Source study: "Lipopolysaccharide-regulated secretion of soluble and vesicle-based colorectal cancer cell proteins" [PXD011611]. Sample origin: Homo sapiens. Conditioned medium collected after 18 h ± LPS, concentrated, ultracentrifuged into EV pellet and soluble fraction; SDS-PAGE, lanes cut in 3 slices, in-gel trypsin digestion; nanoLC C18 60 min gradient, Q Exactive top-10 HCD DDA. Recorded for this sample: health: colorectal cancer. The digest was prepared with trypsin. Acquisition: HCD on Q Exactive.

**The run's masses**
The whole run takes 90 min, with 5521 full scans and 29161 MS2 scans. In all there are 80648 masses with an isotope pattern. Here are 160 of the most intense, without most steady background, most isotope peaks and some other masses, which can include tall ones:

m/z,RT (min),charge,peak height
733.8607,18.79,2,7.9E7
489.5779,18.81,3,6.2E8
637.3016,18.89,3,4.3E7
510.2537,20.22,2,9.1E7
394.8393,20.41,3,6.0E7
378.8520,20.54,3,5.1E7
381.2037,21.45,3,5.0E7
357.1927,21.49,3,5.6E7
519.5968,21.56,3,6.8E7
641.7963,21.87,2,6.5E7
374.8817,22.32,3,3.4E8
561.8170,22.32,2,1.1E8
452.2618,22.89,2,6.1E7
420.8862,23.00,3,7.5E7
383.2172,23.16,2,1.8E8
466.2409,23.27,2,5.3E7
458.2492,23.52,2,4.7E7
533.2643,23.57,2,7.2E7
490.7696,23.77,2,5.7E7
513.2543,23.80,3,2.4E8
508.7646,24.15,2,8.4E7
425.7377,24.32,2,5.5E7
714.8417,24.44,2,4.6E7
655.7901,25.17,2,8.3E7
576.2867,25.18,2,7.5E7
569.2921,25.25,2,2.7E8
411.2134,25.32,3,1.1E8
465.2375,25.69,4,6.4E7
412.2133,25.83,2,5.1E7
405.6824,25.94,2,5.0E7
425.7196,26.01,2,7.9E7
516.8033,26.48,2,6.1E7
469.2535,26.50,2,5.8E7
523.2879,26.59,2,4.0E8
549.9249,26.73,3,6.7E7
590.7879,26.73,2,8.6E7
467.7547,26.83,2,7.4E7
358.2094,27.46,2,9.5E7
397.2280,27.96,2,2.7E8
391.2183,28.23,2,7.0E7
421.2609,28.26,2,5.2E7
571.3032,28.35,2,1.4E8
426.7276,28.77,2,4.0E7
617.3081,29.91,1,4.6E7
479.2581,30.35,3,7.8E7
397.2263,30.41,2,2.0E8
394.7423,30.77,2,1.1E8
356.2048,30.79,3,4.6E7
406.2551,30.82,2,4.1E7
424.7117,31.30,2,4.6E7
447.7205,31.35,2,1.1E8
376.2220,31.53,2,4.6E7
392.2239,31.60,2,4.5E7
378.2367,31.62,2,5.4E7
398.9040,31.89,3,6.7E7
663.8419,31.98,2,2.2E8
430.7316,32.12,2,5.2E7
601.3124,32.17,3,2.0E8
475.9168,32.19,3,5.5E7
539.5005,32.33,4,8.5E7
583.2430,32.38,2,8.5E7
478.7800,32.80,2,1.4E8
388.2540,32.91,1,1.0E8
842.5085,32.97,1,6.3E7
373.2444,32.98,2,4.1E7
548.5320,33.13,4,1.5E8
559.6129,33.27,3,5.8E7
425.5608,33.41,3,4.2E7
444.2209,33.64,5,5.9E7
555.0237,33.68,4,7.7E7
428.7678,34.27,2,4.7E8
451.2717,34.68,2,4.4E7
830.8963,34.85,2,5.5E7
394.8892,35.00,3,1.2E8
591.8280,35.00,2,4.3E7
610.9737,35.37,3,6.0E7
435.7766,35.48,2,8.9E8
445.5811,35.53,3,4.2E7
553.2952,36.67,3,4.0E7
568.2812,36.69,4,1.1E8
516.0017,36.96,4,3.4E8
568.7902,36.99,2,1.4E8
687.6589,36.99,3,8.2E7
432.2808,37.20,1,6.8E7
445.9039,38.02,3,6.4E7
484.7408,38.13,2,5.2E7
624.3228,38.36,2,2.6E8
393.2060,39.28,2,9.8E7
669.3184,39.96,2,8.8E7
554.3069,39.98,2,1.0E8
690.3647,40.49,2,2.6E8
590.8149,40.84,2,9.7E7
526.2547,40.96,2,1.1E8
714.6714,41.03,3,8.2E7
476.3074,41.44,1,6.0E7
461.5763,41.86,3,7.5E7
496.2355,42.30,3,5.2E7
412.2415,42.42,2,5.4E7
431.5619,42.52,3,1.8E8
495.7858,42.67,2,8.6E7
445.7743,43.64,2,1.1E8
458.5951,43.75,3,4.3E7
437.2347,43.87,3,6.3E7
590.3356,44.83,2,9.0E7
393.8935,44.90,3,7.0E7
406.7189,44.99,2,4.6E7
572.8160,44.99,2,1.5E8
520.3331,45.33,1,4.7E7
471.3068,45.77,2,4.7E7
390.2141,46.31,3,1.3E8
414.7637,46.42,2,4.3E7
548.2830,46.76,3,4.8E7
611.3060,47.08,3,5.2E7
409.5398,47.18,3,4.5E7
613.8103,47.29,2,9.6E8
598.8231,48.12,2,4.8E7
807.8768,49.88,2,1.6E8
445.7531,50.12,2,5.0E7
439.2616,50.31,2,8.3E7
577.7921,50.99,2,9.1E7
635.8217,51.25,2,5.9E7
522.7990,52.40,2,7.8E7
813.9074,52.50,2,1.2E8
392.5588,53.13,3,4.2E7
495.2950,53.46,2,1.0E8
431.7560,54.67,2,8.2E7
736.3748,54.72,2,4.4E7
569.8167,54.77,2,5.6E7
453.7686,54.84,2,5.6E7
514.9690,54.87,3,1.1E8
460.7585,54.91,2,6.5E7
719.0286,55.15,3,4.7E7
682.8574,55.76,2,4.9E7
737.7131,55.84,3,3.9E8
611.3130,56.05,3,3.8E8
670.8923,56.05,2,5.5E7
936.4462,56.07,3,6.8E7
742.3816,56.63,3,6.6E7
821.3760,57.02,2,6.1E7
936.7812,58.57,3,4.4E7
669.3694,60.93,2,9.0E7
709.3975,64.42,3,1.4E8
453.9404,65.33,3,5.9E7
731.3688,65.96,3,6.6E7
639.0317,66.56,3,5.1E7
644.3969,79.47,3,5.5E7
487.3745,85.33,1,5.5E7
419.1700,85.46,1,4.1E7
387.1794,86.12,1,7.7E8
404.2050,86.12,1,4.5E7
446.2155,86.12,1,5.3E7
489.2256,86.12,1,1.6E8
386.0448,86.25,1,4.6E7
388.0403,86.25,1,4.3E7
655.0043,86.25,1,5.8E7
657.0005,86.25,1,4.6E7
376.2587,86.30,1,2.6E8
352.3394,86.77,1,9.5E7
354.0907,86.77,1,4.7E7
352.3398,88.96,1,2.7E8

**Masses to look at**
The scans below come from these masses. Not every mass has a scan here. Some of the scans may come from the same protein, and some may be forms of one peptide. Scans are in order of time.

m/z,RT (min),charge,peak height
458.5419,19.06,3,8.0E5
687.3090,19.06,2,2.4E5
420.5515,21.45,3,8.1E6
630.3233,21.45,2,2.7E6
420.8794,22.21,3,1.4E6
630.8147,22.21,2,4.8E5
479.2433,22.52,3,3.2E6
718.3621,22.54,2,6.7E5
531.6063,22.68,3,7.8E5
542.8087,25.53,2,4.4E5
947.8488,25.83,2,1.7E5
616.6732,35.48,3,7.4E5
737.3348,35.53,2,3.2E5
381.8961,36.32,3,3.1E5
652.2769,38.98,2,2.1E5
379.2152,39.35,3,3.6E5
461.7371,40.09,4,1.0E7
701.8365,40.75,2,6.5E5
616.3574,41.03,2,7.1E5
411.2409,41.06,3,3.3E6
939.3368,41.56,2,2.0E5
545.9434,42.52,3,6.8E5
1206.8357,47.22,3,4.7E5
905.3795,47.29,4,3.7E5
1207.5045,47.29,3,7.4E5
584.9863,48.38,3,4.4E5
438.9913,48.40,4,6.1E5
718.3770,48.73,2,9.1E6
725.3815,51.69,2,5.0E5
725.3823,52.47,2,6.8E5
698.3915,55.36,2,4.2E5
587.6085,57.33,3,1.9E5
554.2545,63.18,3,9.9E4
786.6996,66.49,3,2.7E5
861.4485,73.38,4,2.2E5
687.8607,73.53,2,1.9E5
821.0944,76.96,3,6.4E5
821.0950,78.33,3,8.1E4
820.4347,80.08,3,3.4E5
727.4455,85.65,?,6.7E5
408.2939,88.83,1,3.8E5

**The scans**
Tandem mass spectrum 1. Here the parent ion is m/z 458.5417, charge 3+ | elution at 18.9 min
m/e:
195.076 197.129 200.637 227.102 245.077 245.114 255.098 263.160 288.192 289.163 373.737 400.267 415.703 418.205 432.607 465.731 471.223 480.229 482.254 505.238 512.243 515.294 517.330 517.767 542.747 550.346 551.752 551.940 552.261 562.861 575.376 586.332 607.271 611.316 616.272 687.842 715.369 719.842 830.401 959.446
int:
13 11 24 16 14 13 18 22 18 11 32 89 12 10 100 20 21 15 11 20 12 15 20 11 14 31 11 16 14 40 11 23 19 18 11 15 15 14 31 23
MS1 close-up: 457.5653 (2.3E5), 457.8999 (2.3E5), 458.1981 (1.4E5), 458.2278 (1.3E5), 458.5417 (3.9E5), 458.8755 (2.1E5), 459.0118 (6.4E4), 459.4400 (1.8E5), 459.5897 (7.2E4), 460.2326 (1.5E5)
Candidates:
  AAEE[Methyl]EDEADPKR (confidence 85%)
  AAE[Methyl]EEDEADPKR (confidence 5%)
From: Parathymosin (PTMS, P20962)
Fragment annotation for the first candidate: {"200.637": "y3^2", "400.267": "y3", "415.703": "y7^2", "471.223": "y8-H2O^2", "480.229": "y8^2", "515.294": "y4", "542.747": "y9-H2O^2", "551.752": "y9^2", "586.332": "y5", "607.271": "y10-H2O^2", "616.272": "y10^2", "715.369": "y6", "830.401": "y7", "959.446": "y8"}

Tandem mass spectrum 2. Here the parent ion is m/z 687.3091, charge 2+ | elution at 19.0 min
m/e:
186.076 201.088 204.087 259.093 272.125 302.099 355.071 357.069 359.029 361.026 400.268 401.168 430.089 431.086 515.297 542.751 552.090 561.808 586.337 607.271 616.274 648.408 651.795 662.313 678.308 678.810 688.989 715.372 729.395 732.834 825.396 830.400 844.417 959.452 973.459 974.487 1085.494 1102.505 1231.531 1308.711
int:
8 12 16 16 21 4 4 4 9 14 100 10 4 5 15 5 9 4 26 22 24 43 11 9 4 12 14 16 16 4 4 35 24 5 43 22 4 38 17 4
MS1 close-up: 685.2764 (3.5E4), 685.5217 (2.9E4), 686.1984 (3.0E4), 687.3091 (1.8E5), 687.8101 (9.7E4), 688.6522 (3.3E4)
Candidates:
  AAEEE[Methyl]DEADPKR (confidence 45%)
  AAEEEDE[Methyl]ADPKR (confidence 35%)
  AAEEED[Methyl]EADPKR (confidence 10%)
From: Parathymosin (PTMS, P20962)
Fragment annotation for the first candidate: {"201.088": "int(AE)", "259.093": "int(EE)", "272.125": "b3", "400.268": "y3", "401.168": "b4", "515.297": "y4", "542.751": "y9-H2O^2", "586.337": "y5", "607.271": "y10-H2O^2", "616.274": "y10^2", "651.795": "y11^2", "678.308": "prec-H2O^2", "715.372": "y6", "830.400": "y7", "973.459": "y8", "1102.505": "y9", "1231.531": "y10"}

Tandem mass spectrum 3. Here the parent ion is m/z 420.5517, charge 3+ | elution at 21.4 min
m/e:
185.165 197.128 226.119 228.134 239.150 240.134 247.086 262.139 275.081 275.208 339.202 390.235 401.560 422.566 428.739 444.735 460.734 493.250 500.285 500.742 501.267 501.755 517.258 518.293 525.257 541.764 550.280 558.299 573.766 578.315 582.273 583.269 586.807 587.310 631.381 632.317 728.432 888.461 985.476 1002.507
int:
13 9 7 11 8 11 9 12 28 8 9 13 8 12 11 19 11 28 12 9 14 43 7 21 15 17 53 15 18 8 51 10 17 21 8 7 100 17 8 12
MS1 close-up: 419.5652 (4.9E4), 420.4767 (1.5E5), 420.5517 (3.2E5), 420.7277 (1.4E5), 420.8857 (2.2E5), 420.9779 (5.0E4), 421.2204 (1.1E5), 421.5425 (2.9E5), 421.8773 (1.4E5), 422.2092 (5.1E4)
Candidates:
  SGINC[Carbamidomethyl]PIQKDK (confidence 99%)
From: NPC intracellular cholesterol transporter 2 (NPC2, P61916)
Fragment annotation: {"228.134": "int(IN)", "240.134": "b3-H2O", "247.086": "int(NC[Carbamidomethyl]-CO)", "262.139": "y2", "275.081": "int(NC[Carbamidomethyl])", "339.202": "int(PIQ)", "390.235": "y3", "444.735": "y7^2", "500.285": "y4-H2O", "501.267": "y4-NH3", "501.755": "y8^2", "518.293": "y4", "558.299": "y9^2", "586.807": "y10^2", "587.310": "y10^2 isotope", "631.381": "y5", "728.432": "y6", "888.461": "y7", "985.476": "y8-NH3", "1002.507": "y8"}

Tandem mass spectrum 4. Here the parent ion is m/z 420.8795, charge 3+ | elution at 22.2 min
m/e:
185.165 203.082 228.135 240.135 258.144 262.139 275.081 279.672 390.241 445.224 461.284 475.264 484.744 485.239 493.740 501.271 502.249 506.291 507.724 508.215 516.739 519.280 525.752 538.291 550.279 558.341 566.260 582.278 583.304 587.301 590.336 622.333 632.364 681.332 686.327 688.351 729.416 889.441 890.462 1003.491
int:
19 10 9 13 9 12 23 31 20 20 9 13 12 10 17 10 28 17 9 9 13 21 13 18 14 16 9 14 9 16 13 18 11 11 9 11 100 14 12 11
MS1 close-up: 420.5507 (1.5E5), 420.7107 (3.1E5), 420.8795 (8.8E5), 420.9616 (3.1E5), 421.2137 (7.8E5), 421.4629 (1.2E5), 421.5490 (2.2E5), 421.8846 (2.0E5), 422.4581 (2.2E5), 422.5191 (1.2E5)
Relative to scan 3, this peptide measures about 0.98 Da heavier. The peaks in common include that scan's y2 and y3. Shifted by that mass, divided by the ion's charge: scan 3's y4 to 519.280, y5 to 632.364, y6 to 729.416, y7 to 889.441, y7^2 to 445.224.
Candidates:
  SGINC[Carbamidomethyl]PIQ[Deamidated]KDK (confidence 99%)
From: NPC intracellular cholesterol transporter 2 (NPC2, P61916)
Fragment annotation: {"228.135": "int(IN)", "240.135": "b3-H2O", "258.144": "b3", "262.139": "y2", "275.081": "int(NC[Carbamidomethyl])", "390.241": "y3", "445.224": "y7^2", "493.740": "y8-NH3^2", "501.271": "y4-H2O", "502.249": "y8^2", "519.280": "y4", "550.279": "y9-NH3^2", "587.301": "y10^2", "632.364": "y5", "729.416": "y6", "889.441": "y7", "1003.491": "y8"}

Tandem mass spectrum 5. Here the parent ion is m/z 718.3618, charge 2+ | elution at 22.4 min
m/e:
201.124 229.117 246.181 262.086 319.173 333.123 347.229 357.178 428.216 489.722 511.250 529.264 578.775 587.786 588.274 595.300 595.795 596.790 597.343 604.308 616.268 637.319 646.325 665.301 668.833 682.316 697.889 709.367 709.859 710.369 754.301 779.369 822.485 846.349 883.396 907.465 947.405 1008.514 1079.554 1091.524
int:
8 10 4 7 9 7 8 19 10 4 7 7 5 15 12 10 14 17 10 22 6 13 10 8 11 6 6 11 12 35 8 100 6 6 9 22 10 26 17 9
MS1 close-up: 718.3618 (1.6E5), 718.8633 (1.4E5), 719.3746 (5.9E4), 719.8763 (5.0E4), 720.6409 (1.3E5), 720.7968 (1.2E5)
Candidates:
  VEQATKPSFESGR (confidence 99%)
From: RNA-binding motif protein, X chromosome (RBMX, P38159)
Fragment annotation: {"201.124": "a2", "229.117": "b2", "319.173": "y3", "357.178": "b3", "428.216": "b4", "511.250": "b5-H2O", "529.264": "b5", "595.300": "y11-H2O^2", "595.795": "y11-NH3^2", "604.308": "y11^2", "668.833": "y12^2", "682.316": "y6", "709.367": "prec-H2O^2", "709.859": "prec-NH3^2", "779.369": "y7", "907.465": "y8", "1008.514": "y9", "1079.554": "y10"}

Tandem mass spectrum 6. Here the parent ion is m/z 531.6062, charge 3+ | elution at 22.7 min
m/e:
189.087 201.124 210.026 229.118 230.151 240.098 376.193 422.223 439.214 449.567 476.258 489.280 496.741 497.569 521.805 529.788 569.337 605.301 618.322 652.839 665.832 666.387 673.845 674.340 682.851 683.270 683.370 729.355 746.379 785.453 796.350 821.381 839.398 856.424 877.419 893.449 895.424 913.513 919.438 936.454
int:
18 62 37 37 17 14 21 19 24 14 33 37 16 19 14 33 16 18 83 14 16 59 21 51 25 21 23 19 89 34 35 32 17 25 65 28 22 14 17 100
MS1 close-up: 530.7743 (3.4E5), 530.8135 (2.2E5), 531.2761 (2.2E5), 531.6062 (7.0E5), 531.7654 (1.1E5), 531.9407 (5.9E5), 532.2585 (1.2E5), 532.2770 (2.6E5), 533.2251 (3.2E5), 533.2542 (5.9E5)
Candidates:
  VEQATKPSFESGR[Deamidated]R (confidence 35%)
From: RNA-binding motif protein, X chromosome (RBMX, P38159), if the peptide is right
Fragment annotation: {"201.124": "a2", "229.118": "b2", "476.258": "y4", "605.301": "y5", "673.845": "y12-H2O^2", "674.340": "y12-NH3^2", "682.851": "y12^2", "839.398": "y7", "936.454": "y8"}

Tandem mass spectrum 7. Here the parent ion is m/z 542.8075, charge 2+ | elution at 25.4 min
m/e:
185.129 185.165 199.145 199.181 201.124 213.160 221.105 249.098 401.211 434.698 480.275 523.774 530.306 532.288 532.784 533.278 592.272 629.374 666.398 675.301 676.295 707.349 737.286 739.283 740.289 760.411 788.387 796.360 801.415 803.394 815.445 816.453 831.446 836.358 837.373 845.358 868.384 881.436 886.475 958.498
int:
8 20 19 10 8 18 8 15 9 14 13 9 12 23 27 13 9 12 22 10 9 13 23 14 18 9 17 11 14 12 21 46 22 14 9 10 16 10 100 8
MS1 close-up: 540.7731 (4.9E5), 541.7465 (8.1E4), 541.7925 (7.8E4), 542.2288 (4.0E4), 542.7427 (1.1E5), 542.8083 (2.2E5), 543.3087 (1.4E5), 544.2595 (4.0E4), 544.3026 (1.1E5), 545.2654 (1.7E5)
Candidates:
  VVAGEVQVQR (confidence 90%)
From: Immunoglobulin superfamily member 8 (IGSF8, Q969P0)
Fragment annotation: {"199.145": "b2", "530.306": "y4", "629.374": "y5", "815.445": "y7", "886.475": "y8"}

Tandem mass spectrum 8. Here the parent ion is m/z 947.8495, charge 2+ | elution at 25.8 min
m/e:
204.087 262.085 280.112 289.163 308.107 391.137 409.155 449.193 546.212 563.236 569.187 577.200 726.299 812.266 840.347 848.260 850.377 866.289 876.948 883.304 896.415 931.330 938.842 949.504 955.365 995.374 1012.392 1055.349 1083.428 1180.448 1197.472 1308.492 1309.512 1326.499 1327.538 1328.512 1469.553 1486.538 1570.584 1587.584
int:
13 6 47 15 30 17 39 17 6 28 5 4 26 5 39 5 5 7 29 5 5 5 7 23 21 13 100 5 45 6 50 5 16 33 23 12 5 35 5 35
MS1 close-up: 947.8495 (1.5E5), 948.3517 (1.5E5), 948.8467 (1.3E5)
Candidates:
  C[Carbamidomethyl]FTC[Carbamidomethyl]ENAGDNYNC[Carbamidomethyl]NR (confidence 99%)
From: Ly6/PLAUR domain-containing protein 6B (LYPD6B, Q8NI32)
Fragment annotation: {"262.085": "int(TC[Carbamidomethyl])", "280.112": "a2", "289.163": "y2", "308.107": "b2", "391.137": "b3-H2O", "409.155": "b3", "449.193": "y3", "546.212": "y4-NH3", "563.236": "y4", "569.187": "b4", "726.299": "y5", "812.266": "b6", "840.347": "y6", "866.289": "b7-NH3", "883.304": "b7", "938.842": "prec-H2O^2", "955.365": "y7", "995.374": "y8-NH3", "1012.392": "y8", "1055.349": "b9", "1083.428": "y9", "1180.448": "y10-NH3", "1197.472": "y10", "1308.492": "y11-H2O", "1309.512": "y11-NH3", "1326.499": "y11", "1486.538": "y12", "1570.584": "y13-NH3", "1587.584": "y13"}

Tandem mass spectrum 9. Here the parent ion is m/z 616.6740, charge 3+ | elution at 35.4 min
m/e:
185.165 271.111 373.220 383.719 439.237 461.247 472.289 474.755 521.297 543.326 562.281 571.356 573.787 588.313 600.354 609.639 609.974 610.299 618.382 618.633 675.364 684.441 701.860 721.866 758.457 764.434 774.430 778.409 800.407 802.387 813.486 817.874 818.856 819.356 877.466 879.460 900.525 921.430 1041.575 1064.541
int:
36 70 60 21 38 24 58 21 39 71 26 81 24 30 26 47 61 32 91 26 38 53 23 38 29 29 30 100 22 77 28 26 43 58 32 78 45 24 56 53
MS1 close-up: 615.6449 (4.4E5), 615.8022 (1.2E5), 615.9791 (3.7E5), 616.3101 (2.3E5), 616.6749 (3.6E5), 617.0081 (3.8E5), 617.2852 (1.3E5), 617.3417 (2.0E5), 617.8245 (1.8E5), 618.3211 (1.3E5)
Candidates:
  APARPAAGGQASELVVPTR (confidence 90%)
From: A disintegrin and metalloproteinase with thrombospondin motifs 8 (ADAMTS8, Q9UP79)
Fragment annotation: {"373.220": "y3", "439.237": "b10^2", "472.289": "y4", "474.755": "b11^2", "571.356": "y5", "573.787": "b13-H2O^2", "675.364": "b8-NH3", "684.441": "y6", "813.486": "y7", "877.466": "b10", "900.525": "y8"}

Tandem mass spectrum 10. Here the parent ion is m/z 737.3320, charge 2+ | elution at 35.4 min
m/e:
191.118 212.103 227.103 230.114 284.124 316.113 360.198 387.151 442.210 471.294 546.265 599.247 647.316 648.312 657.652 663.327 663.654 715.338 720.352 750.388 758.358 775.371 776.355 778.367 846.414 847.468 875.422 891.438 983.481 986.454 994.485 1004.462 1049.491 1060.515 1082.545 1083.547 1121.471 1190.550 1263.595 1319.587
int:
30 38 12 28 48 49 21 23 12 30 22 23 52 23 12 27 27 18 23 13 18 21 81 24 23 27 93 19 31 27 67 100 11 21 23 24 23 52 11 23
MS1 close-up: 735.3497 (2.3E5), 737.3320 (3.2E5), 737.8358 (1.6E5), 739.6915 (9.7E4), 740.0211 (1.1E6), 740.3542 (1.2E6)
Candidates:
  GPEWEVETGEGQR (confidence 99%)
From: A disintegrin and metalloproteinase with thrombospondin motifs 8 (ADAMTS8, Q9UP79)
Fragment annotation: {"227.103": "int(PE)", "284.124": "b3", "360.198": "y3", "546.265": "y5", "599.247": "b5", "647.316": "y6", "776.355": "y7", "875.422": "y8", "986.454": "y9-H2O", "1004.462": "y9", "1190.550": "y10", "1319.587": "y11"}

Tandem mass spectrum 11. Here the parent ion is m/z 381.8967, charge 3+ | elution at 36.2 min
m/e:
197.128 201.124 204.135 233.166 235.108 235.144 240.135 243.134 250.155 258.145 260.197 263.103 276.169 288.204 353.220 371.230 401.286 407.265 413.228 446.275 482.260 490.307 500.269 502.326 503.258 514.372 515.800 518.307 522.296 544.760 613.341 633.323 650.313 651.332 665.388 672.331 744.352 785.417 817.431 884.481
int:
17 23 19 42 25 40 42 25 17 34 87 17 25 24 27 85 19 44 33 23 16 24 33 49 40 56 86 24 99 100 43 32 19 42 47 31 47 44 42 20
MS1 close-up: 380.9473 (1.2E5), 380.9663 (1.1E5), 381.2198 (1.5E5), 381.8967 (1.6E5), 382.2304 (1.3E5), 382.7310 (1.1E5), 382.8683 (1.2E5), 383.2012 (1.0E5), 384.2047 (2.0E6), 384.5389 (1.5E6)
Candidates:
  TVGIEELILR selected as M+1 (confidence 90%)
  LKEEERVLK (confidence 5%)
Fragment annotation for the first candidate: {"201.124": "b2", "240.135": "b3-H2O", "258.145": "b3", "288.204": "y2", "353.220": "b4-H2O", "371.230": "b4", "401.286": "y3", "482.260": "b5-H2O", "500.269": "b5", "514.372": "y4"}

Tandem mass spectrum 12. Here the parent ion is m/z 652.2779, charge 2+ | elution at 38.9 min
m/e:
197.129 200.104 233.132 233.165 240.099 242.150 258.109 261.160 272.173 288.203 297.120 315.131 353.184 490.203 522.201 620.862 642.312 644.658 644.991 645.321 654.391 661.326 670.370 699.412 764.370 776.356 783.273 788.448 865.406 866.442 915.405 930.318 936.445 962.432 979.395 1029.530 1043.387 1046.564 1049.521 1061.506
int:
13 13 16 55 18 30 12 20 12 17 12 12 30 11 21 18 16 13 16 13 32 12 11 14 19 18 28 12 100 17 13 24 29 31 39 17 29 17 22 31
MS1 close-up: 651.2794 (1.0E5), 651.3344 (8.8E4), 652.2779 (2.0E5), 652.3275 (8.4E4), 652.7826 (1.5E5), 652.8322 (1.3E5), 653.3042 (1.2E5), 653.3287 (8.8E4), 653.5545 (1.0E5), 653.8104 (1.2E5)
Candidates:
  FILM[Oxidation]DC[Carbamidomethyl]M[Oxidation]EGR (confidence 90%)
From: Ragulator complex protein LAMTOR2 (LAMTOR2, Q9Y2Q5)
Fragment annotation: {"233.165": "a2", "261.160": "b2", "490.203": "y4-H2O", "522.201": "y8^2", "783.273": "y6", "930.318": "y7", "979.395": "y8-CH4SO", "1043.387": "y8"}

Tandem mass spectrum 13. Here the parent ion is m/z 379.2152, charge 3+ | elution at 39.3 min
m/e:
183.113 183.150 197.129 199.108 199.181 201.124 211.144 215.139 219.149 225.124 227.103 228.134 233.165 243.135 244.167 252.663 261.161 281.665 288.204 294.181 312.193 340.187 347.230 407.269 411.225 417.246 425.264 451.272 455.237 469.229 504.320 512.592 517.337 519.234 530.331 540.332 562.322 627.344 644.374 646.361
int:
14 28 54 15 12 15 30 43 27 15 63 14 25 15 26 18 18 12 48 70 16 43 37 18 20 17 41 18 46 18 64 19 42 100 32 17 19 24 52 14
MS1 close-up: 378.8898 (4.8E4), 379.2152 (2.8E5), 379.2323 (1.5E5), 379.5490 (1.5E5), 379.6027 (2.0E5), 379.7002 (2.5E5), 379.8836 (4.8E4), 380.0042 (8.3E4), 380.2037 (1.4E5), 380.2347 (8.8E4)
Candidates:
  M[Oxidation]RTNLPIFK (confidence 99%)
From: Sorting nexin-12 (SNX12, Q9UMY4)
Fragment annotation: {"252.663": "y4^2", "294.181": "y2", "407.269": "y3", "455.237": "b4-CH4SO", "504.320": "y4", "519.234": "b4"}

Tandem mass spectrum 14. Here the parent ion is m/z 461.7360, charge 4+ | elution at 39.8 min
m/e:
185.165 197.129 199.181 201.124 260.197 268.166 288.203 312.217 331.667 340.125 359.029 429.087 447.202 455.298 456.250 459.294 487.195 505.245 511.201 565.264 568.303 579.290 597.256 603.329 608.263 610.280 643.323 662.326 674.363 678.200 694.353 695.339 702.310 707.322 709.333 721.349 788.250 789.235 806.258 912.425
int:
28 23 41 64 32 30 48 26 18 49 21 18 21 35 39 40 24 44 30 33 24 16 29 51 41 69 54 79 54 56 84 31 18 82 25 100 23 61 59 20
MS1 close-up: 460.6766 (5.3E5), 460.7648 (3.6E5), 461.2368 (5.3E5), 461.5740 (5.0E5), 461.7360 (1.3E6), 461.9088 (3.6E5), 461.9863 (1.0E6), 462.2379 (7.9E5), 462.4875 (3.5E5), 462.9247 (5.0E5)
Candidates:
  VIKNPVSDHFPVGC[Carbamidomethyl]M[Oxidation]K (confidence 90%)
From: Ribosomal RNA small subunit methyltransferase NEP1 (EMG1, Q92979)
Fragment annotation: {"185.165": "a2", "268.166": "b5-NH3^2", "447.202": "y4-CH4SO", "455.298": "b4", "511.201": "y4", "597.256": "y10^2", "643.323": "y6-CH4SO", "707.322": "y6"}

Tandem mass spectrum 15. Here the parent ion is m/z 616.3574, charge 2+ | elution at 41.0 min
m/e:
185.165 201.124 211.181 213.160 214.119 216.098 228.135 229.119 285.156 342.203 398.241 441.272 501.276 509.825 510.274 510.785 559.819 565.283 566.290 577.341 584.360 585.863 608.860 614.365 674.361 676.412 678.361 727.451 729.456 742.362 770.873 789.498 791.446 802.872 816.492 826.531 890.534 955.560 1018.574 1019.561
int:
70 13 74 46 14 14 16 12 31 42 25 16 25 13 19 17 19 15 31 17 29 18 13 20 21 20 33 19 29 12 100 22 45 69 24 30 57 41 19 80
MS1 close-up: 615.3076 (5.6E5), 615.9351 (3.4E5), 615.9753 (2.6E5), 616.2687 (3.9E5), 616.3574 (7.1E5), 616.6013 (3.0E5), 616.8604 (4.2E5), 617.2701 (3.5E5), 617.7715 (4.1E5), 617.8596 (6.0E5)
Candidates:
  IVEVLLM[Oxidation]KDR (confidence 99%)
From: RNA-binding motif protein, X chromosome (RBMX, P38159) (or a close relative)
Fragment annotation: {"185.165": "a2", "213.160": "b2", "342.203": "b3", "441.272": "b4", "501.276": "y8-H2O^2", "559.819": "y9^2", "565.283": "y4", "584.360": "prec-CH4SO^2", "614.365": "y5-CH4SO", "678.361": "y5", "727.451": "y6-CH4SO", "791.446": "y6", "955.560": "y8-CH4SO", "1019.561": "y8"}

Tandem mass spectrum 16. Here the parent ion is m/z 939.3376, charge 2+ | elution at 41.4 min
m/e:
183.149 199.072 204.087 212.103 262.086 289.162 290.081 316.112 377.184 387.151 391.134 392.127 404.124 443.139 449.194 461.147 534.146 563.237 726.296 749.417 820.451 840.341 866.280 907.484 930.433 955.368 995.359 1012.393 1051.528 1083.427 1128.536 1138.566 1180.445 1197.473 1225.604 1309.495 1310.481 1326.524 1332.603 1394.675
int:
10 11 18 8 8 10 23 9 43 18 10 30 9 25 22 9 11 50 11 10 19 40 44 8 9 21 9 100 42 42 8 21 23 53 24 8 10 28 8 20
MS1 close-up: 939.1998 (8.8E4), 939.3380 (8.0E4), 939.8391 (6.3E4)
Against scan 8, the neutral mass is about 17.02 Da lighter. Recurring here: scan 8's y4, y5, y6, y7, y8, y9, y10 and y11. Shifted by that mass: that scan's b3 to 392.127, b7 to 866.280.
Candidates:
  C[Pyro-carbamidomethyl]FTC[Carbamidomethyl]ENAGDNYNC[Carbamidomethyl]NR (confidence 70%)
From: Ly6/PLAUR domain-containing protein 6B (LYPD6B, Q8NI32), if the peptide is right
Fragment annotation: {"262.086": "int(TC[Carbamidomethyl])", "289.162": "y2", "290.081": "int(C[Carbamidomethyl]E)", "392.127": "b3", "404.124": "int(C[Carbamidomethyl]EN)", "449.194": "y3", "534.146": "b4-H2O", "563.237": "y4", "726.296": "y5", "840.341": "y6", "866.280": "b7", "955.368": "y7", "995.359": "y8-NH3", "1012.393": "y8", "1083.427": "y9", "1180.445": "y10-NH3", "1197.473": "y10", "1309.495": "y11-NH3", "1326.524": "y11"}

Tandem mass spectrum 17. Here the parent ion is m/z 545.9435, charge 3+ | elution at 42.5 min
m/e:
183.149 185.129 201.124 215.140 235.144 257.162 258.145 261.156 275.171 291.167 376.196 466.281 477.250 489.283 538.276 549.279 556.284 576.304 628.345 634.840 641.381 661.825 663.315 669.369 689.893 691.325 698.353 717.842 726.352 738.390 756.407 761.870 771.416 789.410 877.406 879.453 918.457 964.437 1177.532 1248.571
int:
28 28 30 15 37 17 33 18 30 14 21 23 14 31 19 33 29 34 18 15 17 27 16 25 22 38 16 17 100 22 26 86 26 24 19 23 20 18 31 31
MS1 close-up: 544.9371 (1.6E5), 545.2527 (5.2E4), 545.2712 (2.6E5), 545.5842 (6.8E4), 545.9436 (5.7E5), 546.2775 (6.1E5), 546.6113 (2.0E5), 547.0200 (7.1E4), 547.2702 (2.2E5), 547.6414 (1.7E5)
Candidates:
  LAEINREFLC[Carbamidomethyl]DQK (confidence 90%)
From: Allograft inflammatory factor 1-like (AIF1L, Q9BQI0)
Fragment annotation: {"185.129": "b2", "257.162": "y2-H2O", "258.145": "y2-NH3", "275.171": "y2", "661.825": "y10^2", "663.315": "y5", "717.842": "y11-NH3^2", "726.352": "y11^2", "761.870": "y12^2"}
Probable second peptide in the scan: NRPTSISWDGLDSGK, charge 3, m/z 544.94; its peaks: y3 291.167, b5 556.284, b6 669.369, y7 691.325, y8 877.406, y9 964.437

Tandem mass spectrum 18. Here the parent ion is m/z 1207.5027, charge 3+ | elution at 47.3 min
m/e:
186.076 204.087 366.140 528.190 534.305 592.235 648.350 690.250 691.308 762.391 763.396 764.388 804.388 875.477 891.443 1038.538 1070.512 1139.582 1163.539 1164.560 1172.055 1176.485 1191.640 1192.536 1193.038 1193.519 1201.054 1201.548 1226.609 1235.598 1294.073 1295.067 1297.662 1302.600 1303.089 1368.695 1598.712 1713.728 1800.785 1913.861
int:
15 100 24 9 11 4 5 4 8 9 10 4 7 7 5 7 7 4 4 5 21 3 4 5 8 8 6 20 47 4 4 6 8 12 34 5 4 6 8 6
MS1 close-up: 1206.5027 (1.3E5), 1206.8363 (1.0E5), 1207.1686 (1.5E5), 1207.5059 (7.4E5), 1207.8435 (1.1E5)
Candidates:
  M[Oxidation]DPPC[Carbamidomethyl]TN[Glycan:HexNAc2Hex5]TTAASTYLNNPYVR selected as M+2 (confidence 90%)
From: Lysosomal protective protein (CTSA, P10619)
Fragment annotation: {"186.076": "HexNAc-H2O", "204.087": "HexNAc", "366.140": "HexHexNAc", "528.190": "Hex2HexNAc", "534.305": "y4", "648.350": "y5", "762.391": "y6", "763.396": "y6 isotope", "875.477": "y7", "1038.538": "y8", "1070.512": "y19^2", "1139.582": "y9", "1201.548": "Y0^2", "1226.609": "y10", "1297.662": "y11", "1303.089": "Y1^2", "1368.695": "y12"}

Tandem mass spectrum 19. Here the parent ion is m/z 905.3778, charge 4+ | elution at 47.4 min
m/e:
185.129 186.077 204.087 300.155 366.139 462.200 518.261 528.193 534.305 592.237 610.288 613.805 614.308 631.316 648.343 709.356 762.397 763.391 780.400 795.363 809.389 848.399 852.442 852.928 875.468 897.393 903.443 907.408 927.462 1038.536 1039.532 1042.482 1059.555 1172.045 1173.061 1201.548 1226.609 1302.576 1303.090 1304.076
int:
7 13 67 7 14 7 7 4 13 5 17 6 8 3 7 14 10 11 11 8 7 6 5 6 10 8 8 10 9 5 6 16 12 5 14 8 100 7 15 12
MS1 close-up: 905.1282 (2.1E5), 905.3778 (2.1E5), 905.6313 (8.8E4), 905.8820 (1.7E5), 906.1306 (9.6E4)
Candidates:
  M[Oxidation]DPPC[Carbamidomethyl]TN[Glycan:HexNAc2Hex5]TTAASTYLNNPYVR (confidence 90%)
From: Lysosomal protective protein (CTSA, P10619)
Fragment annotation: {"186.077": "HexNAc-H2O", "204.087": "HexNAc", "366.139": "HexHexNAc", "528.193": "Hex2HexNAc", "534.305": "y4", "613.805": "y10^2", "614.308": "y10^2 isotope", "631.316": "y5-NH3", "648.343": "y5", "762.397": "y6", "875.468": "y7", "1038.536": "y8", "1039.532": "y8 isotope", "1201.548": "Y0^2", "1226.609": "y10", "1303.090": "Y1^2"}

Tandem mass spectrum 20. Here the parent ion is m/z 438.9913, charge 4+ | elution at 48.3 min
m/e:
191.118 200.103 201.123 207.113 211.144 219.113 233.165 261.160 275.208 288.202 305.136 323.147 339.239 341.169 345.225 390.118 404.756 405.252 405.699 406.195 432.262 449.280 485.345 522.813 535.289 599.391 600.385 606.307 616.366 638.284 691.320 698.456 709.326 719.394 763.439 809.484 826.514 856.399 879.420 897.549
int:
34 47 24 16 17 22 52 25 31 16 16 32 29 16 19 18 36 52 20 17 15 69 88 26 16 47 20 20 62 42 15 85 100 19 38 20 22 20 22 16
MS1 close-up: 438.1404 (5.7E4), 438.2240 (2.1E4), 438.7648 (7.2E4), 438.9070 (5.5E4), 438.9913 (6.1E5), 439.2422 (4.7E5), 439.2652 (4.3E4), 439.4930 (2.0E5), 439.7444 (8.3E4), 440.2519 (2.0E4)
Candidates:
  GQHLSDAFAQVNPLKK (confidence 99%)
From: Glutathione S-transferase theta-1 (GSTT1, P30711)
Fragment annotation: {"191.118": "int(AF-CO)", "200.103": "int(AQ)", "201.123": "int(LS)", "211.144": "int(PL)", "219.113": "int(AF)", "275.208": "y2", "305.136": "b3-H2O", "323.147": "b3", "339.239": "int(PLK)", "405.252": "y7-NH3^2", "449.280": "y8^2", "485.345": "y4", "522.813": "y9^2", "599.391": "y5", "638.284": "b6", "691.320": "b7-H2O", "698.456": "y6", "709.326": "b7", "809.484": "y7-NH3", "826.514": "y7", "856.399": "b8", "897.549": "y8"}

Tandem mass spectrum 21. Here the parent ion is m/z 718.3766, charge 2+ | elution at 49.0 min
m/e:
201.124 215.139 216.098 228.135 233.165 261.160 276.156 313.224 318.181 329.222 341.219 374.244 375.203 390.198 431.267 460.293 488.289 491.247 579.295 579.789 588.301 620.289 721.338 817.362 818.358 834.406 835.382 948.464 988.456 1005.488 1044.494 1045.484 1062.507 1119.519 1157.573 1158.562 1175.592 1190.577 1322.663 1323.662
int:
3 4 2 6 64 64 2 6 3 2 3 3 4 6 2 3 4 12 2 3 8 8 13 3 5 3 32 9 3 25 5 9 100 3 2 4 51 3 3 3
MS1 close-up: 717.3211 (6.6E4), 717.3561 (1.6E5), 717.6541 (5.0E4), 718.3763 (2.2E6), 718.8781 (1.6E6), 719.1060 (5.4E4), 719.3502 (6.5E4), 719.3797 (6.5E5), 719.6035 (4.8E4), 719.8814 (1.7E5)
Candidates:
  LFIGGLNTETNEK (confidence 99%)
From: RNA-binding motif protein, X chromosome (RBMX, P38159) (or a close relative)
Fragment annotation: {"216.098": "int(NT)", "228.135": "int(LN)", "233.165": "a2", "261.160": "b2", "276.156": "y2", "318.181": "int(FIG)", "341.219": "int(IGGL)", "374.244": "b3", "375.203": "int(FIGG)", "390.198": "y3", "431.267": "b4", "460.293": "a5", "488.289": "b5", "491.247": "y4", "579.295": "y11-H2O^2", "579.789": "y11-NH3^2", "588.301": "y11^2", "620.289": "y5", "721.338": "y6", "818.358": "y7-NH3", "835.382": "y7", "948.464": "y8", "988.456": "y9-NH3", "1005.488": "y9", "1044.494": "y10-H2O", "1045.484": "y10-NH3", "1062.507": "y10", "1157.573": "y11-H2O", "1158.562": "y11-NH3", "1175.592": "y11", "1322.663": "y12", "1323.662": "y12 isotope"}

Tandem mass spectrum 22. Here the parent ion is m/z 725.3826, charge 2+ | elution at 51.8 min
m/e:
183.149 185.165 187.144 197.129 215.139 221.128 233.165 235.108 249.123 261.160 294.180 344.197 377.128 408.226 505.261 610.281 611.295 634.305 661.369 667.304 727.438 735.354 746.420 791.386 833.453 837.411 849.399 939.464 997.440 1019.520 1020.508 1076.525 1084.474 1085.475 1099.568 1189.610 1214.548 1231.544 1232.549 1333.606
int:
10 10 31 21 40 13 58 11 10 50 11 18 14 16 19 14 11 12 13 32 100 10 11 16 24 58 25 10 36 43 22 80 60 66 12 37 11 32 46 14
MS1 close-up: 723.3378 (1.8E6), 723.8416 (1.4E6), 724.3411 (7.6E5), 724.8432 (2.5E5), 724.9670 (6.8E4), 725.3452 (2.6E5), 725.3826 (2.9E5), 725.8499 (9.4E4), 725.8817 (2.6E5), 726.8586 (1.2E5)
Against scan 21, the neutral mass is about 14.01 Da heavier. The peaks in common include that scan's b2. Moved by the same mass: that scan's y4 to 505.261, y5 to 634.305, y6 to 735.354, y7 to 849.399, y10 to 1076.525.
Candidates:
  LFIGGLNTETNE[Methyl]K (confidence 85%)
From: RNA-binding motif protein, X chromosome (RBMX, P38159) (or a close relative)
Fragment annotation: {"233.165": "a2", "261.160": "b2", "505.261": "y4", "634.305": "y5", "735.354": "y6", "849.399": "y7", "1076.525": "y10", "1189.610": "y11"}

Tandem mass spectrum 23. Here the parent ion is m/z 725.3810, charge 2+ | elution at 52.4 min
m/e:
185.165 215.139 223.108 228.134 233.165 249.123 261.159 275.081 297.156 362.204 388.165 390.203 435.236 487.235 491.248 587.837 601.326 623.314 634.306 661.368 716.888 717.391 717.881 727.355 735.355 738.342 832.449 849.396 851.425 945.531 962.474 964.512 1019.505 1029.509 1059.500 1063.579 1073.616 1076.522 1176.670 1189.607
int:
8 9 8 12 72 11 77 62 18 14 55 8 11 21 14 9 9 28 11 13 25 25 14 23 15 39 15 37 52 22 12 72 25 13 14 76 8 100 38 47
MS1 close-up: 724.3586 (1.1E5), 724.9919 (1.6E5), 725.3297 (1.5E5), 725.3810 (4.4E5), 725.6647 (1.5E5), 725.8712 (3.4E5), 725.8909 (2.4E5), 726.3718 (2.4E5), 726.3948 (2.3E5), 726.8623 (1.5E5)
Same precursor as scan 22. A modification may sit on another residue here, which would move the fragments between the two sites. The peaks in common include scan 22's b2, y5, y6, y7, y10 and y11.
Candidates:
  LFIGGLNTE[Methyl]TNEK (confidence 90%)
From: RNA-binding motif protein, X chromosome (RBMX, P38159) (or a close relative)
Fragment annotation: {"228.134": "int(IGG)", "233.165": "a2", "261.159": "b2", "390.203": "y3", "491.248": "y4", "634.306": "y5", "735.355": "y6", "849.396": "y7", "962.474": "y8", "1019.505": "y9", "1059.500": "y10-NH3", "1076.522": "y10", "1189.607": "y11"}

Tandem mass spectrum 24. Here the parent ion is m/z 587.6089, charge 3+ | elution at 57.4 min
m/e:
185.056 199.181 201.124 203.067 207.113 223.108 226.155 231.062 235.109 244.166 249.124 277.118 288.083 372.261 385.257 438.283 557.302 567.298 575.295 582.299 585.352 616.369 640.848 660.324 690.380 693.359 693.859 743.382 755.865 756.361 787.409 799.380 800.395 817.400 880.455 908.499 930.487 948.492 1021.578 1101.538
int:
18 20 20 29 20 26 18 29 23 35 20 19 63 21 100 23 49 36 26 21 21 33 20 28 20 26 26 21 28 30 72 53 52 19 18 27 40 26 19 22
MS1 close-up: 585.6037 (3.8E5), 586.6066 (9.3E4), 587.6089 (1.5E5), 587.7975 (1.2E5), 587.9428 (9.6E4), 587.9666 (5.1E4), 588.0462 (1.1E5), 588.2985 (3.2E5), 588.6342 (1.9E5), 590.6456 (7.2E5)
Candidates:
  YSDFEW[Dioxidation]LKNELER (confidence 35%)
From: Sorting nexin-12 (SNX12, Q9UMY4), if the peptide is right
Fragment annotation: {"223.108": "a2", "660.324": "y5", "755.865": "y11^2", "756.361": "y11^2 isotope", "799.380": "y12^2"}

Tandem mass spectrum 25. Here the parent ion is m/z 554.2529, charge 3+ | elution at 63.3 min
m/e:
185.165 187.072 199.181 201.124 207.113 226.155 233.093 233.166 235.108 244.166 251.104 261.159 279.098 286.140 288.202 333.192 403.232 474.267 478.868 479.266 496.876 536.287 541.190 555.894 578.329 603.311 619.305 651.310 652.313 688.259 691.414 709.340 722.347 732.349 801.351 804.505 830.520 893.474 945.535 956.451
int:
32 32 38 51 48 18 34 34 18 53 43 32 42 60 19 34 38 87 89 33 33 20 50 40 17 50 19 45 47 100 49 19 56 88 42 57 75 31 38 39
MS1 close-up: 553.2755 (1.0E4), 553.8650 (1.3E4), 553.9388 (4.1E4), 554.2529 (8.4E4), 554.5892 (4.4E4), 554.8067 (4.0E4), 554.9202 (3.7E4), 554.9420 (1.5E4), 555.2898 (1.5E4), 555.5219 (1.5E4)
Candidates:
  C[Pyro-carbamidomethyl]LHM[Oxidation]FLQEEAIDR (confidence 70%)
From: Sorting nexin-12 (SNX12, Q9UMY4), if the peptide is right
Fragment annotation: {"403.232": "y3", "474.267": "y4", "541.190": "b4", "603.311": "y5", "688.259": "b5", "732.349": "y6", "801.351": "b6"}

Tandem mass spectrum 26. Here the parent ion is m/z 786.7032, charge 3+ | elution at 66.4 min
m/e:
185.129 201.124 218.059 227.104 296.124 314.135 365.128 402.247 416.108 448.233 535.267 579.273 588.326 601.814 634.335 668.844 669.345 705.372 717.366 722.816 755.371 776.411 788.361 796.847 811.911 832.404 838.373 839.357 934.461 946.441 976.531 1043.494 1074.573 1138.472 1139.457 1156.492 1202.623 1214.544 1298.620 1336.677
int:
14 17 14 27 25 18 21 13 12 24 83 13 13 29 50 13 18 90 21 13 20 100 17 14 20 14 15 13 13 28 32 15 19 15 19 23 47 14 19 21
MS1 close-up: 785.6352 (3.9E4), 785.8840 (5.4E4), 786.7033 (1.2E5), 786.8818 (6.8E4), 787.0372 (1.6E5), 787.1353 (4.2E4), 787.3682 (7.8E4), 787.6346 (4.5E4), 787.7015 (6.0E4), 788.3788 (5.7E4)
Candidates:
  GC[Carbamidomethyl]FFSGTVNGEPESLAAVSLC[Carbamidomethyl]R (confidence 90%)
From: A disintegrin and metalloproteinase with thrombospondin motifs 8 (ADAMTS8, Q9UP79)
Fragment annotation: {"185.129": "int(LA)", "201.124": "int(TV)", "218.059": "b2", "227.104": "int(EP)", "296.124": "int(PES-H2O)", "314.135": "int(PES)", "365.128": "b3", "448.233": "y3", "535.267": "y4", "601.814": "y11^2", "634.335": "y5", "705.372": "y6", "776.411": "y7", "976.531": "y9", "1138.472": "b11-H2O", "1139.457": "b11-NH3", "1202.623": "y11"}

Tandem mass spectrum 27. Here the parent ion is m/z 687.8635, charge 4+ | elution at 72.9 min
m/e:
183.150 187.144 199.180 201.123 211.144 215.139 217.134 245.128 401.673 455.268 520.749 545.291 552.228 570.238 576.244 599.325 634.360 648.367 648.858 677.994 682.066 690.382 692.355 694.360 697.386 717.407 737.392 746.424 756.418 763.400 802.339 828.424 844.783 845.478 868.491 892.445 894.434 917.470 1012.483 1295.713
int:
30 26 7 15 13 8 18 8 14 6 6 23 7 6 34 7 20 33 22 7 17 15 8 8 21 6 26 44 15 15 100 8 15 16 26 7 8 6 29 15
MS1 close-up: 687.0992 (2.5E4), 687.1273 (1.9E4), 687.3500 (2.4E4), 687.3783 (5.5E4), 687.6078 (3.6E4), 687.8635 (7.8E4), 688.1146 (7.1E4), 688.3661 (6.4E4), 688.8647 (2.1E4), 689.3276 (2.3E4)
Candidates:
  SSKAVVHGILM[Oxidation]GVPVPFPIPEPDGC[Carbamidomethyl]K selected as M+1 (confidence 60%)
From: NPC intracellular cholesterol transporter 2 (NPC2, P61916), if the peptide is right
Fragment annotation: {"183.150": "int(PI-CO)", "211.144": "int(PI)", "217.134": "int(PF-CO)", "245.128": "int(PF)", "401.673": "y7^2", "455.268": "b5-H2O", "576.244": "y5", "648.367": "b13^2", "746.424": "b15^2", "802.339": "y7", "868.491": "b17^2", "1012.483": "y9", "1295.713": "b13"}

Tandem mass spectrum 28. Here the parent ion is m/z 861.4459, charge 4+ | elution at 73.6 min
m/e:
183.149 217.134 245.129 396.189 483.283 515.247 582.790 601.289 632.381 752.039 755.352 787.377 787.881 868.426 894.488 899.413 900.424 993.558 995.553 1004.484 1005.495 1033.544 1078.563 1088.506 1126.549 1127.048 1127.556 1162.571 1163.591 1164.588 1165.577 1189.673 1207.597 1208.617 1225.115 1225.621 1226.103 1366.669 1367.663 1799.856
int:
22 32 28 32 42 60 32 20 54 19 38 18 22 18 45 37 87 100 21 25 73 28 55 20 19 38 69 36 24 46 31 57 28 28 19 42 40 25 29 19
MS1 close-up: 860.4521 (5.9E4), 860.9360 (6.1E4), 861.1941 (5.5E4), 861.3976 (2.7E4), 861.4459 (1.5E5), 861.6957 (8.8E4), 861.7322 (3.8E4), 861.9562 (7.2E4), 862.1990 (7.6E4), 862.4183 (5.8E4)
Candidates:
  AVVHGILM[Oxidation]GVPVPFPIPEPDGC[Carbamidomethyl]KSGINC[Carbamidomethyl]PIQK (confidence 60%)
From: NPC intracellular cholesterol transporter 2 (NPC2, P61916), if the peptide is right
Fragment annotation: {"752.039": "y20^3", "787.377": "y14^2", "787.881": "y14^2 isotope", "894.488": "b9", "900.424": "y16^2", "993.558": "b10", "1005.495": "y18^2", "1127.556": "y20^2", "1189.673": "b12", "1225.621": "y22^2", "1799.856": "y16"}

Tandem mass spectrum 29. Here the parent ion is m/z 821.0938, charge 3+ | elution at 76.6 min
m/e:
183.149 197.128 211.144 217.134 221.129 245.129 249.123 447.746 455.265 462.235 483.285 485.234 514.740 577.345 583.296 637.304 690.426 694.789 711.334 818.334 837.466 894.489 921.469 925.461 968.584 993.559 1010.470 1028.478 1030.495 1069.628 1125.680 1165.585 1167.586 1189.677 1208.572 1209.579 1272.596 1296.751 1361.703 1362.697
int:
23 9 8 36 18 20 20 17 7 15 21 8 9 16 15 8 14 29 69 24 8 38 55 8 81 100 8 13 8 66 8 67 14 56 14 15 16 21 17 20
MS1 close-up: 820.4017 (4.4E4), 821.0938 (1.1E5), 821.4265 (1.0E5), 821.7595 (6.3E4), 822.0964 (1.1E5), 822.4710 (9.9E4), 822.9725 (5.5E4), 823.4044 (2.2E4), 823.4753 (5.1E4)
Candidates:
  AVVHGILM[Oxidation]GVPVPFPIP[Oxidation]EPDGC[Carbamidomethyl]K (confidence 20%)
  AVVHGILM[Oxidation]GVPVPFPIPEP[Oxidation]DGC[Carbamidomethyl]K (confidence 20%)
From: NPC intracellular cholesterol transporter 2 (NPC2, P61916), if the peptide is right
Fragment annotation for the first candidate: {"447.746": "b9^2", "455.265": "int(PFPI)", "514.740": "y9^2", "577.345": "b6", "690.426": "b7", "818.334": "y7", "837.466": "b8", "894.489": "b9", "993.559": "b10", "1010.470": "y9-H2O", "1028.478": "y9", "1125.680": "b12-CH4SO", "1189.677": "b12", "1272.596": "y11"}

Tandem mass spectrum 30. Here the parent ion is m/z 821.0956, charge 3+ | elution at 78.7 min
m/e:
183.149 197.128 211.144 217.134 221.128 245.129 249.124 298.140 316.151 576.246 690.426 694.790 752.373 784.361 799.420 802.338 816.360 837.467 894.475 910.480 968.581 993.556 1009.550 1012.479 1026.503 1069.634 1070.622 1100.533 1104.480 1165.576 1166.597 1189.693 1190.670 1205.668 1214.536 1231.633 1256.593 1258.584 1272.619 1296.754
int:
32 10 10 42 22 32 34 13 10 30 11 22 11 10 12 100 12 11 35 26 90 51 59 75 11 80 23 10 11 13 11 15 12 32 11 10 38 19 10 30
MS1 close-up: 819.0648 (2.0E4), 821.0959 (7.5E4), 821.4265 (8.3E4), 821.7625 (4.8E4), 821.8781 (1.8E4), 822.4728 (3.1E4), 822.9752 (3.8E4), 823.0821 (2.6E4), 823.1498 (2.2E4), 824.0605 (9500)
Candidates:
  AVVHGILM[Dioxidation]GVPVPFPIPEPDGC[Carbamidomethyl]K (confidence 40%)
From: NPC intracellular cholesterol transporter 2 (NPC2, P61916), if the peptide is right
Fragment annotation: {"576.246": "y5", "690.426": "b7", "802.338": "y7", "910.480": "b9", "1009.550": "b10", "1012.479": "y9", "1205.668": "b12", "1256.593": "y11"}

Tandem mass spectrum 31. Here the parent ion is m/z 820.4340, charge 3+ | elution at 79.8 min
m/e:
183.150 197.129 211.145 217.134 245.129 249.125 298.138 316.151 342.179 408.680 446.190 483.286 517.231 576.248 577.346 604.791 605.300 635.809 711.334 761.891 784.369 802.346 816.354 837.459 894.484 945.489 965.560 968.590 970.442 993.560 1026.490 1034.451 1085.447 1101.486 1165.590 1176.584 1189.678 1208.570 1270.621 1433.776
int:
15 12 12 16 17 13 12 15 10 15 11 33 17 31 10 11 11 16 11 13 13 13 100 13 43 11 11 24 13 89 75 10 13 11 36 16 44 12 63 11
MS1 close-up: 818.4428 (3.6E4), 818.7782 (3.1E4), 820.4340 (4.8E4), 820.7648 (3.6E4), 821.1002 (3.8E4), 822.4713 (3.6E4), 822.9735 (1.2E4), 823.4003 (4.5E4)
Candidates:
  AVVHGILM[Oxidation]GVPVPFPIPE[Methyl]PDGC[Carbamidomethyl]K (confidence 40%)
From: NPC intracellular cholesterol transporter 2 (NPC2, P61916), if the peptide is right
Fragment annotation: {"183.150": "int(PI-CO)", "197.129": "int(VP)", "211.145": "int(PI)", "217.134": "int(PF-CO)", "245.129": "int(PF)", "342.179": "int(PFP)", "408.680": "y7^2", "576.248": "y5", "577.346": "b6", "635.809": "y11^2", "816.354": "y7", "837.459": "b8", "894.484": "b9", "965.560": "a10", "993.560": "b10", "1026.490": "y9", "1189.678": "b12", "1270.621": "y11", "1433.776": "b14"}

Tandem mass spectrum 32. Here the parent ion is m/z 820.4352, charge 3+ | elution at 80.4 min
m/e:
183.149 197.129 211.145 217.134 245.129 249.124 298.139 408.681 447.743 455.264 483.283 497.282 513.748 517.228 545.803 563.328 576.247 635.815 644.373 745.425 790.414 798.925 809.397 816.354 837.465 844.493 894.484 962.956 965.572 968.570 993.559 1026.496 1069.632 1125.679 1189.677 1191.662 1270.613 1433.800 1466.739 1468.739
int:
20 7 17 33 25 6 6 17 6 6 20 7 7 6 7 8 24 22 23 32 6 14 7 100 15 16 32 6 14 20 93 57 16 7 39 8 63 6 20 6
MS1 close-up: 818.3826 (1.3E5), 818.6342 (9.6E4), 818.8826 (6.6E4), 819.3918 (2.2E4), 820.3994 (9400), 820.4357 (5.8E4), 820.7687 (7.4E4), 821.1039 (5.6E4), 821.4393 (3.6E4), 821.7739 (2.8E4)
Candidates:
  AVVHGILM[Oxidation]GVPVPFPIPE[Methyl]PDGC[Carbamidomethyl]K (confidence 40%)
From: NPC intracellular cholesterol transporter 2 (NPC2, P61916), if the peptide is right
Fragment annotation: {"183.149": "int(PI-CO)", "197.129": "int(VP)", "211.145": "int(PI)", "217.134": "int(PF-CO)", "245.129": "int(PF)", "408.681": "y7^2", "447.743": "b9^2", "455.264": "int(PFPI)", "497.282": "b10^2", "513.748": "y9^2", "545.803": "b11^2", "576.247": "y5", "635.815": "y11^2", "816.354": "y7", "837.465": "b8", "894.484": "b9", "993.559": "b10", "1026.496": "y9", "1125.679": "b12-CH4SO", "1189.677": "b12", "1270.613": "y11", "1433.800": "b14", "1466.739": "y13"}

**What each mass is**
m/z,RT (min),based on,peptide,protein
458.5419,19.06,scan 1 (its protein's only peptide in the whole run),AAEE[Methyl]EDEADPKR (site uncertain),PTMS (rests on one peptide)
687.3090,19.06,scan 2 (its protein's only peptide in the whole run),AAEEE[Methyl]DEADPKR (site uncertain),PTMS (rests on one peptide)
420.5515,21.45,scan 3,SGINC[Carbamidomethyl]PIQKDK,NPC2
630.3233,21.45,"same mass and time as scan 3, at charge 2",SGINC[Carbamidomethyl]PIQKDK,NPC2
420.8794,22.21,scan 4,SGINC[Carbamidomethyl]PIQ[Deamidated]KDK,NPC2
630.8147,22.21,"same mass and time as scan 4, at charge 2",SGINC[Carbamidomethyl]PIQ[Deamidated]KDK,NPC2
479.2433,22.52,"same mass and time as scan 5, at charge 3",VEQATKPSFESGR,RBMX
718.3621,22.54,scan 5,VEQATKPSFESGR,RBMX
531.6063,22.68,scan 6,VEQATKPSFESGR[Deamidated]R (only a guess),"RBMX, if the peptide is right"
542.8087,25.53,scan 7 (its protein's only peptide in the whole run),VVAGEVQVQR,IGSF8 (rests on one peptide)
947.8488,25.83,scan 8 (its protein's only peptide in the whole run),C[Carbamidomethyl]FTC[Carbamidomethyl]ENAGDNYNC[Carbamidomethyl]NR,LYPD6B (rests on one peptide)
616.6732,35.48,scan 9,APARPAAGGQASELVVPTR,ADAMTS8
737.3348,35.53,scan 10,GPEWEVETGEGQR,ADAMTS8
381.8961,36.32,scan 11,TVGIEELILR selected as M+1,-
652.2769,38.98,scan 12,FILM[Oxidation]DC[Carbamidomethyl]M[Oxidation]EGR,LAMTOR2
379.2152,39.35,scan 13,M[Oxidation]RTNLPIFK,SNX12
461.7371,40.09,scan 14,VIKNPVSDHFPVGC[Carbamidomethyl]M[Oxidation]K,EMG1
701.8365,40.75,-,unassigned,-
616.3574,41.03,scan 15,IVEVLLM[Oxidation]KDR,RBMX (or a close relative)
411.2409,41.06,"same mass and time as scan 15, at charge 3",IVEVLLM[Oxidation]KDR,RBMX (or a close relative)
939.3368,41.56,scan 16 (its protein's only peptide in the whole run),C[Pyro-carbamidomethyl]FTC[Carbamidomethyl]ENAGDNYNC[Carbamidomethyl]NR (uncertain),"LYPD6B, if the peptide is right (rests on one peptide)"
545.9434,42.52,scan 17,LAEINREFLC[Carbamidomethyl]DQK,AIF1L
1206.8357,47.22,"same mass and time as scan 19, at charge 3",M[Oxidation]DPPC[Carbamidomethyl]TN[Glycan:HexNAc2Hex5]TTAASTYLNNPYVR,CTSA
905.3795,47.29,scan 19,M[Oxidation]DPPC[Carbamidomethyl]TN[Glycan:HexNAc2Hex5]TTAASTYLNNPYVR,CTSA
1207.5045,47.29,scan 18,M[Oxidation]DPPC[Carbamidomethyl]TN[Glycan:HexNAc2Hex5]TTAASTYLNNPYVR selected as M+2,CTSA
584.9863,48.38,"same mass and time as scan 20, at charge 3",GQHLSDAFAQVNPLKK,GSTT1
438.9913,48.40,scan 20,GQHLSDAFAQVNPLKK,GSTT1
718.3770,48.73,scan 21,LFIGGLNTETNEK,RBMX (or a close relative)
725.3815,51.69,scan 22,LFIGGLNTETNE[Methyl]K,RBMX (or a close relative)
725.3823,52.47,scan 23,LFIGGLNTE[Methyl]TNEK,RBMX (or a close relative)
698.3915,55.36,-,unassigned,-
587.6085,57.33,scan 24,YSDFEW[Dioxidation]LKNELER (only a guess),"SNX12, if the peptide is right"
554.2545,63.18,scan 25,C[Pyro-carbamidomethyl]LHM[Oxidation]FLQEEAIDR (uncertain),"SNX12, if the peptide is right"
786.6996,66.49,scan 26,GC[Carbamidomethyl]FFSGTVNGEPESLAAVSLC[Carbamidomethyl]R,ADAMTS8
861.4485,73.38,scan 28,AVVHGILM[Oxidation]GVPVPFPIPEPDGC[Carbamidomethyl]KSGINC[Carbamidomethyl]PIQK (uncertain),"NPC2, if the peptide is right"
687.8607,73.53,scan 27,SSKAVVHGILM[Oxidation]GVPVPFPIPEPDGC[Carbamidomethyl]K selected as M+1 (uncertain),"NPC2, if the peptide is right"
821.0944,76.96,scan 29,AVVHGILM[Oxidation]GVPVPFPIP[Oxidation]EPDGC[Carbamidomethyl]K (only a guess),"NPC2, if the peptide is right"
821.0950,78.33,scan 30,AVVHGILM[Dioxidation]GVPVPFPIPEPDGC[Carbamidomethyl]K (only a guess),"NPC2, if the peptide is right"
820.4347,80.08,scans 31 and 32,AVVHGILM[Oxidation]GVPVPFPIPE[Methyl]PDGC[Carbamidomethyl]K (only a guess),"NPC2, if the peptide is right"
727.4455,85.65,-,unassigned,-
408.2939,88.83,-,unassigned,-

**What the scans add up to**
- Scans 5, 15, 21, 22 and 23: 3 peptides of RNA-binding motif protein, X chromosome (RBMX, P38159). These scans cover residues 10-22, 34-43 and 81-93 of its 391 residues. 2 of the peptides could also come from a close relative. Scan 6 may belong here too.
- Scans 9, 10 and 26: 3 peptides of A disintegrin and metalloproteinase with thrombospondin motifs 8 (ADAMTS8, Q9UP79). These scans cover residues 27-45, 99-120 and 164-176 of its 889 residues.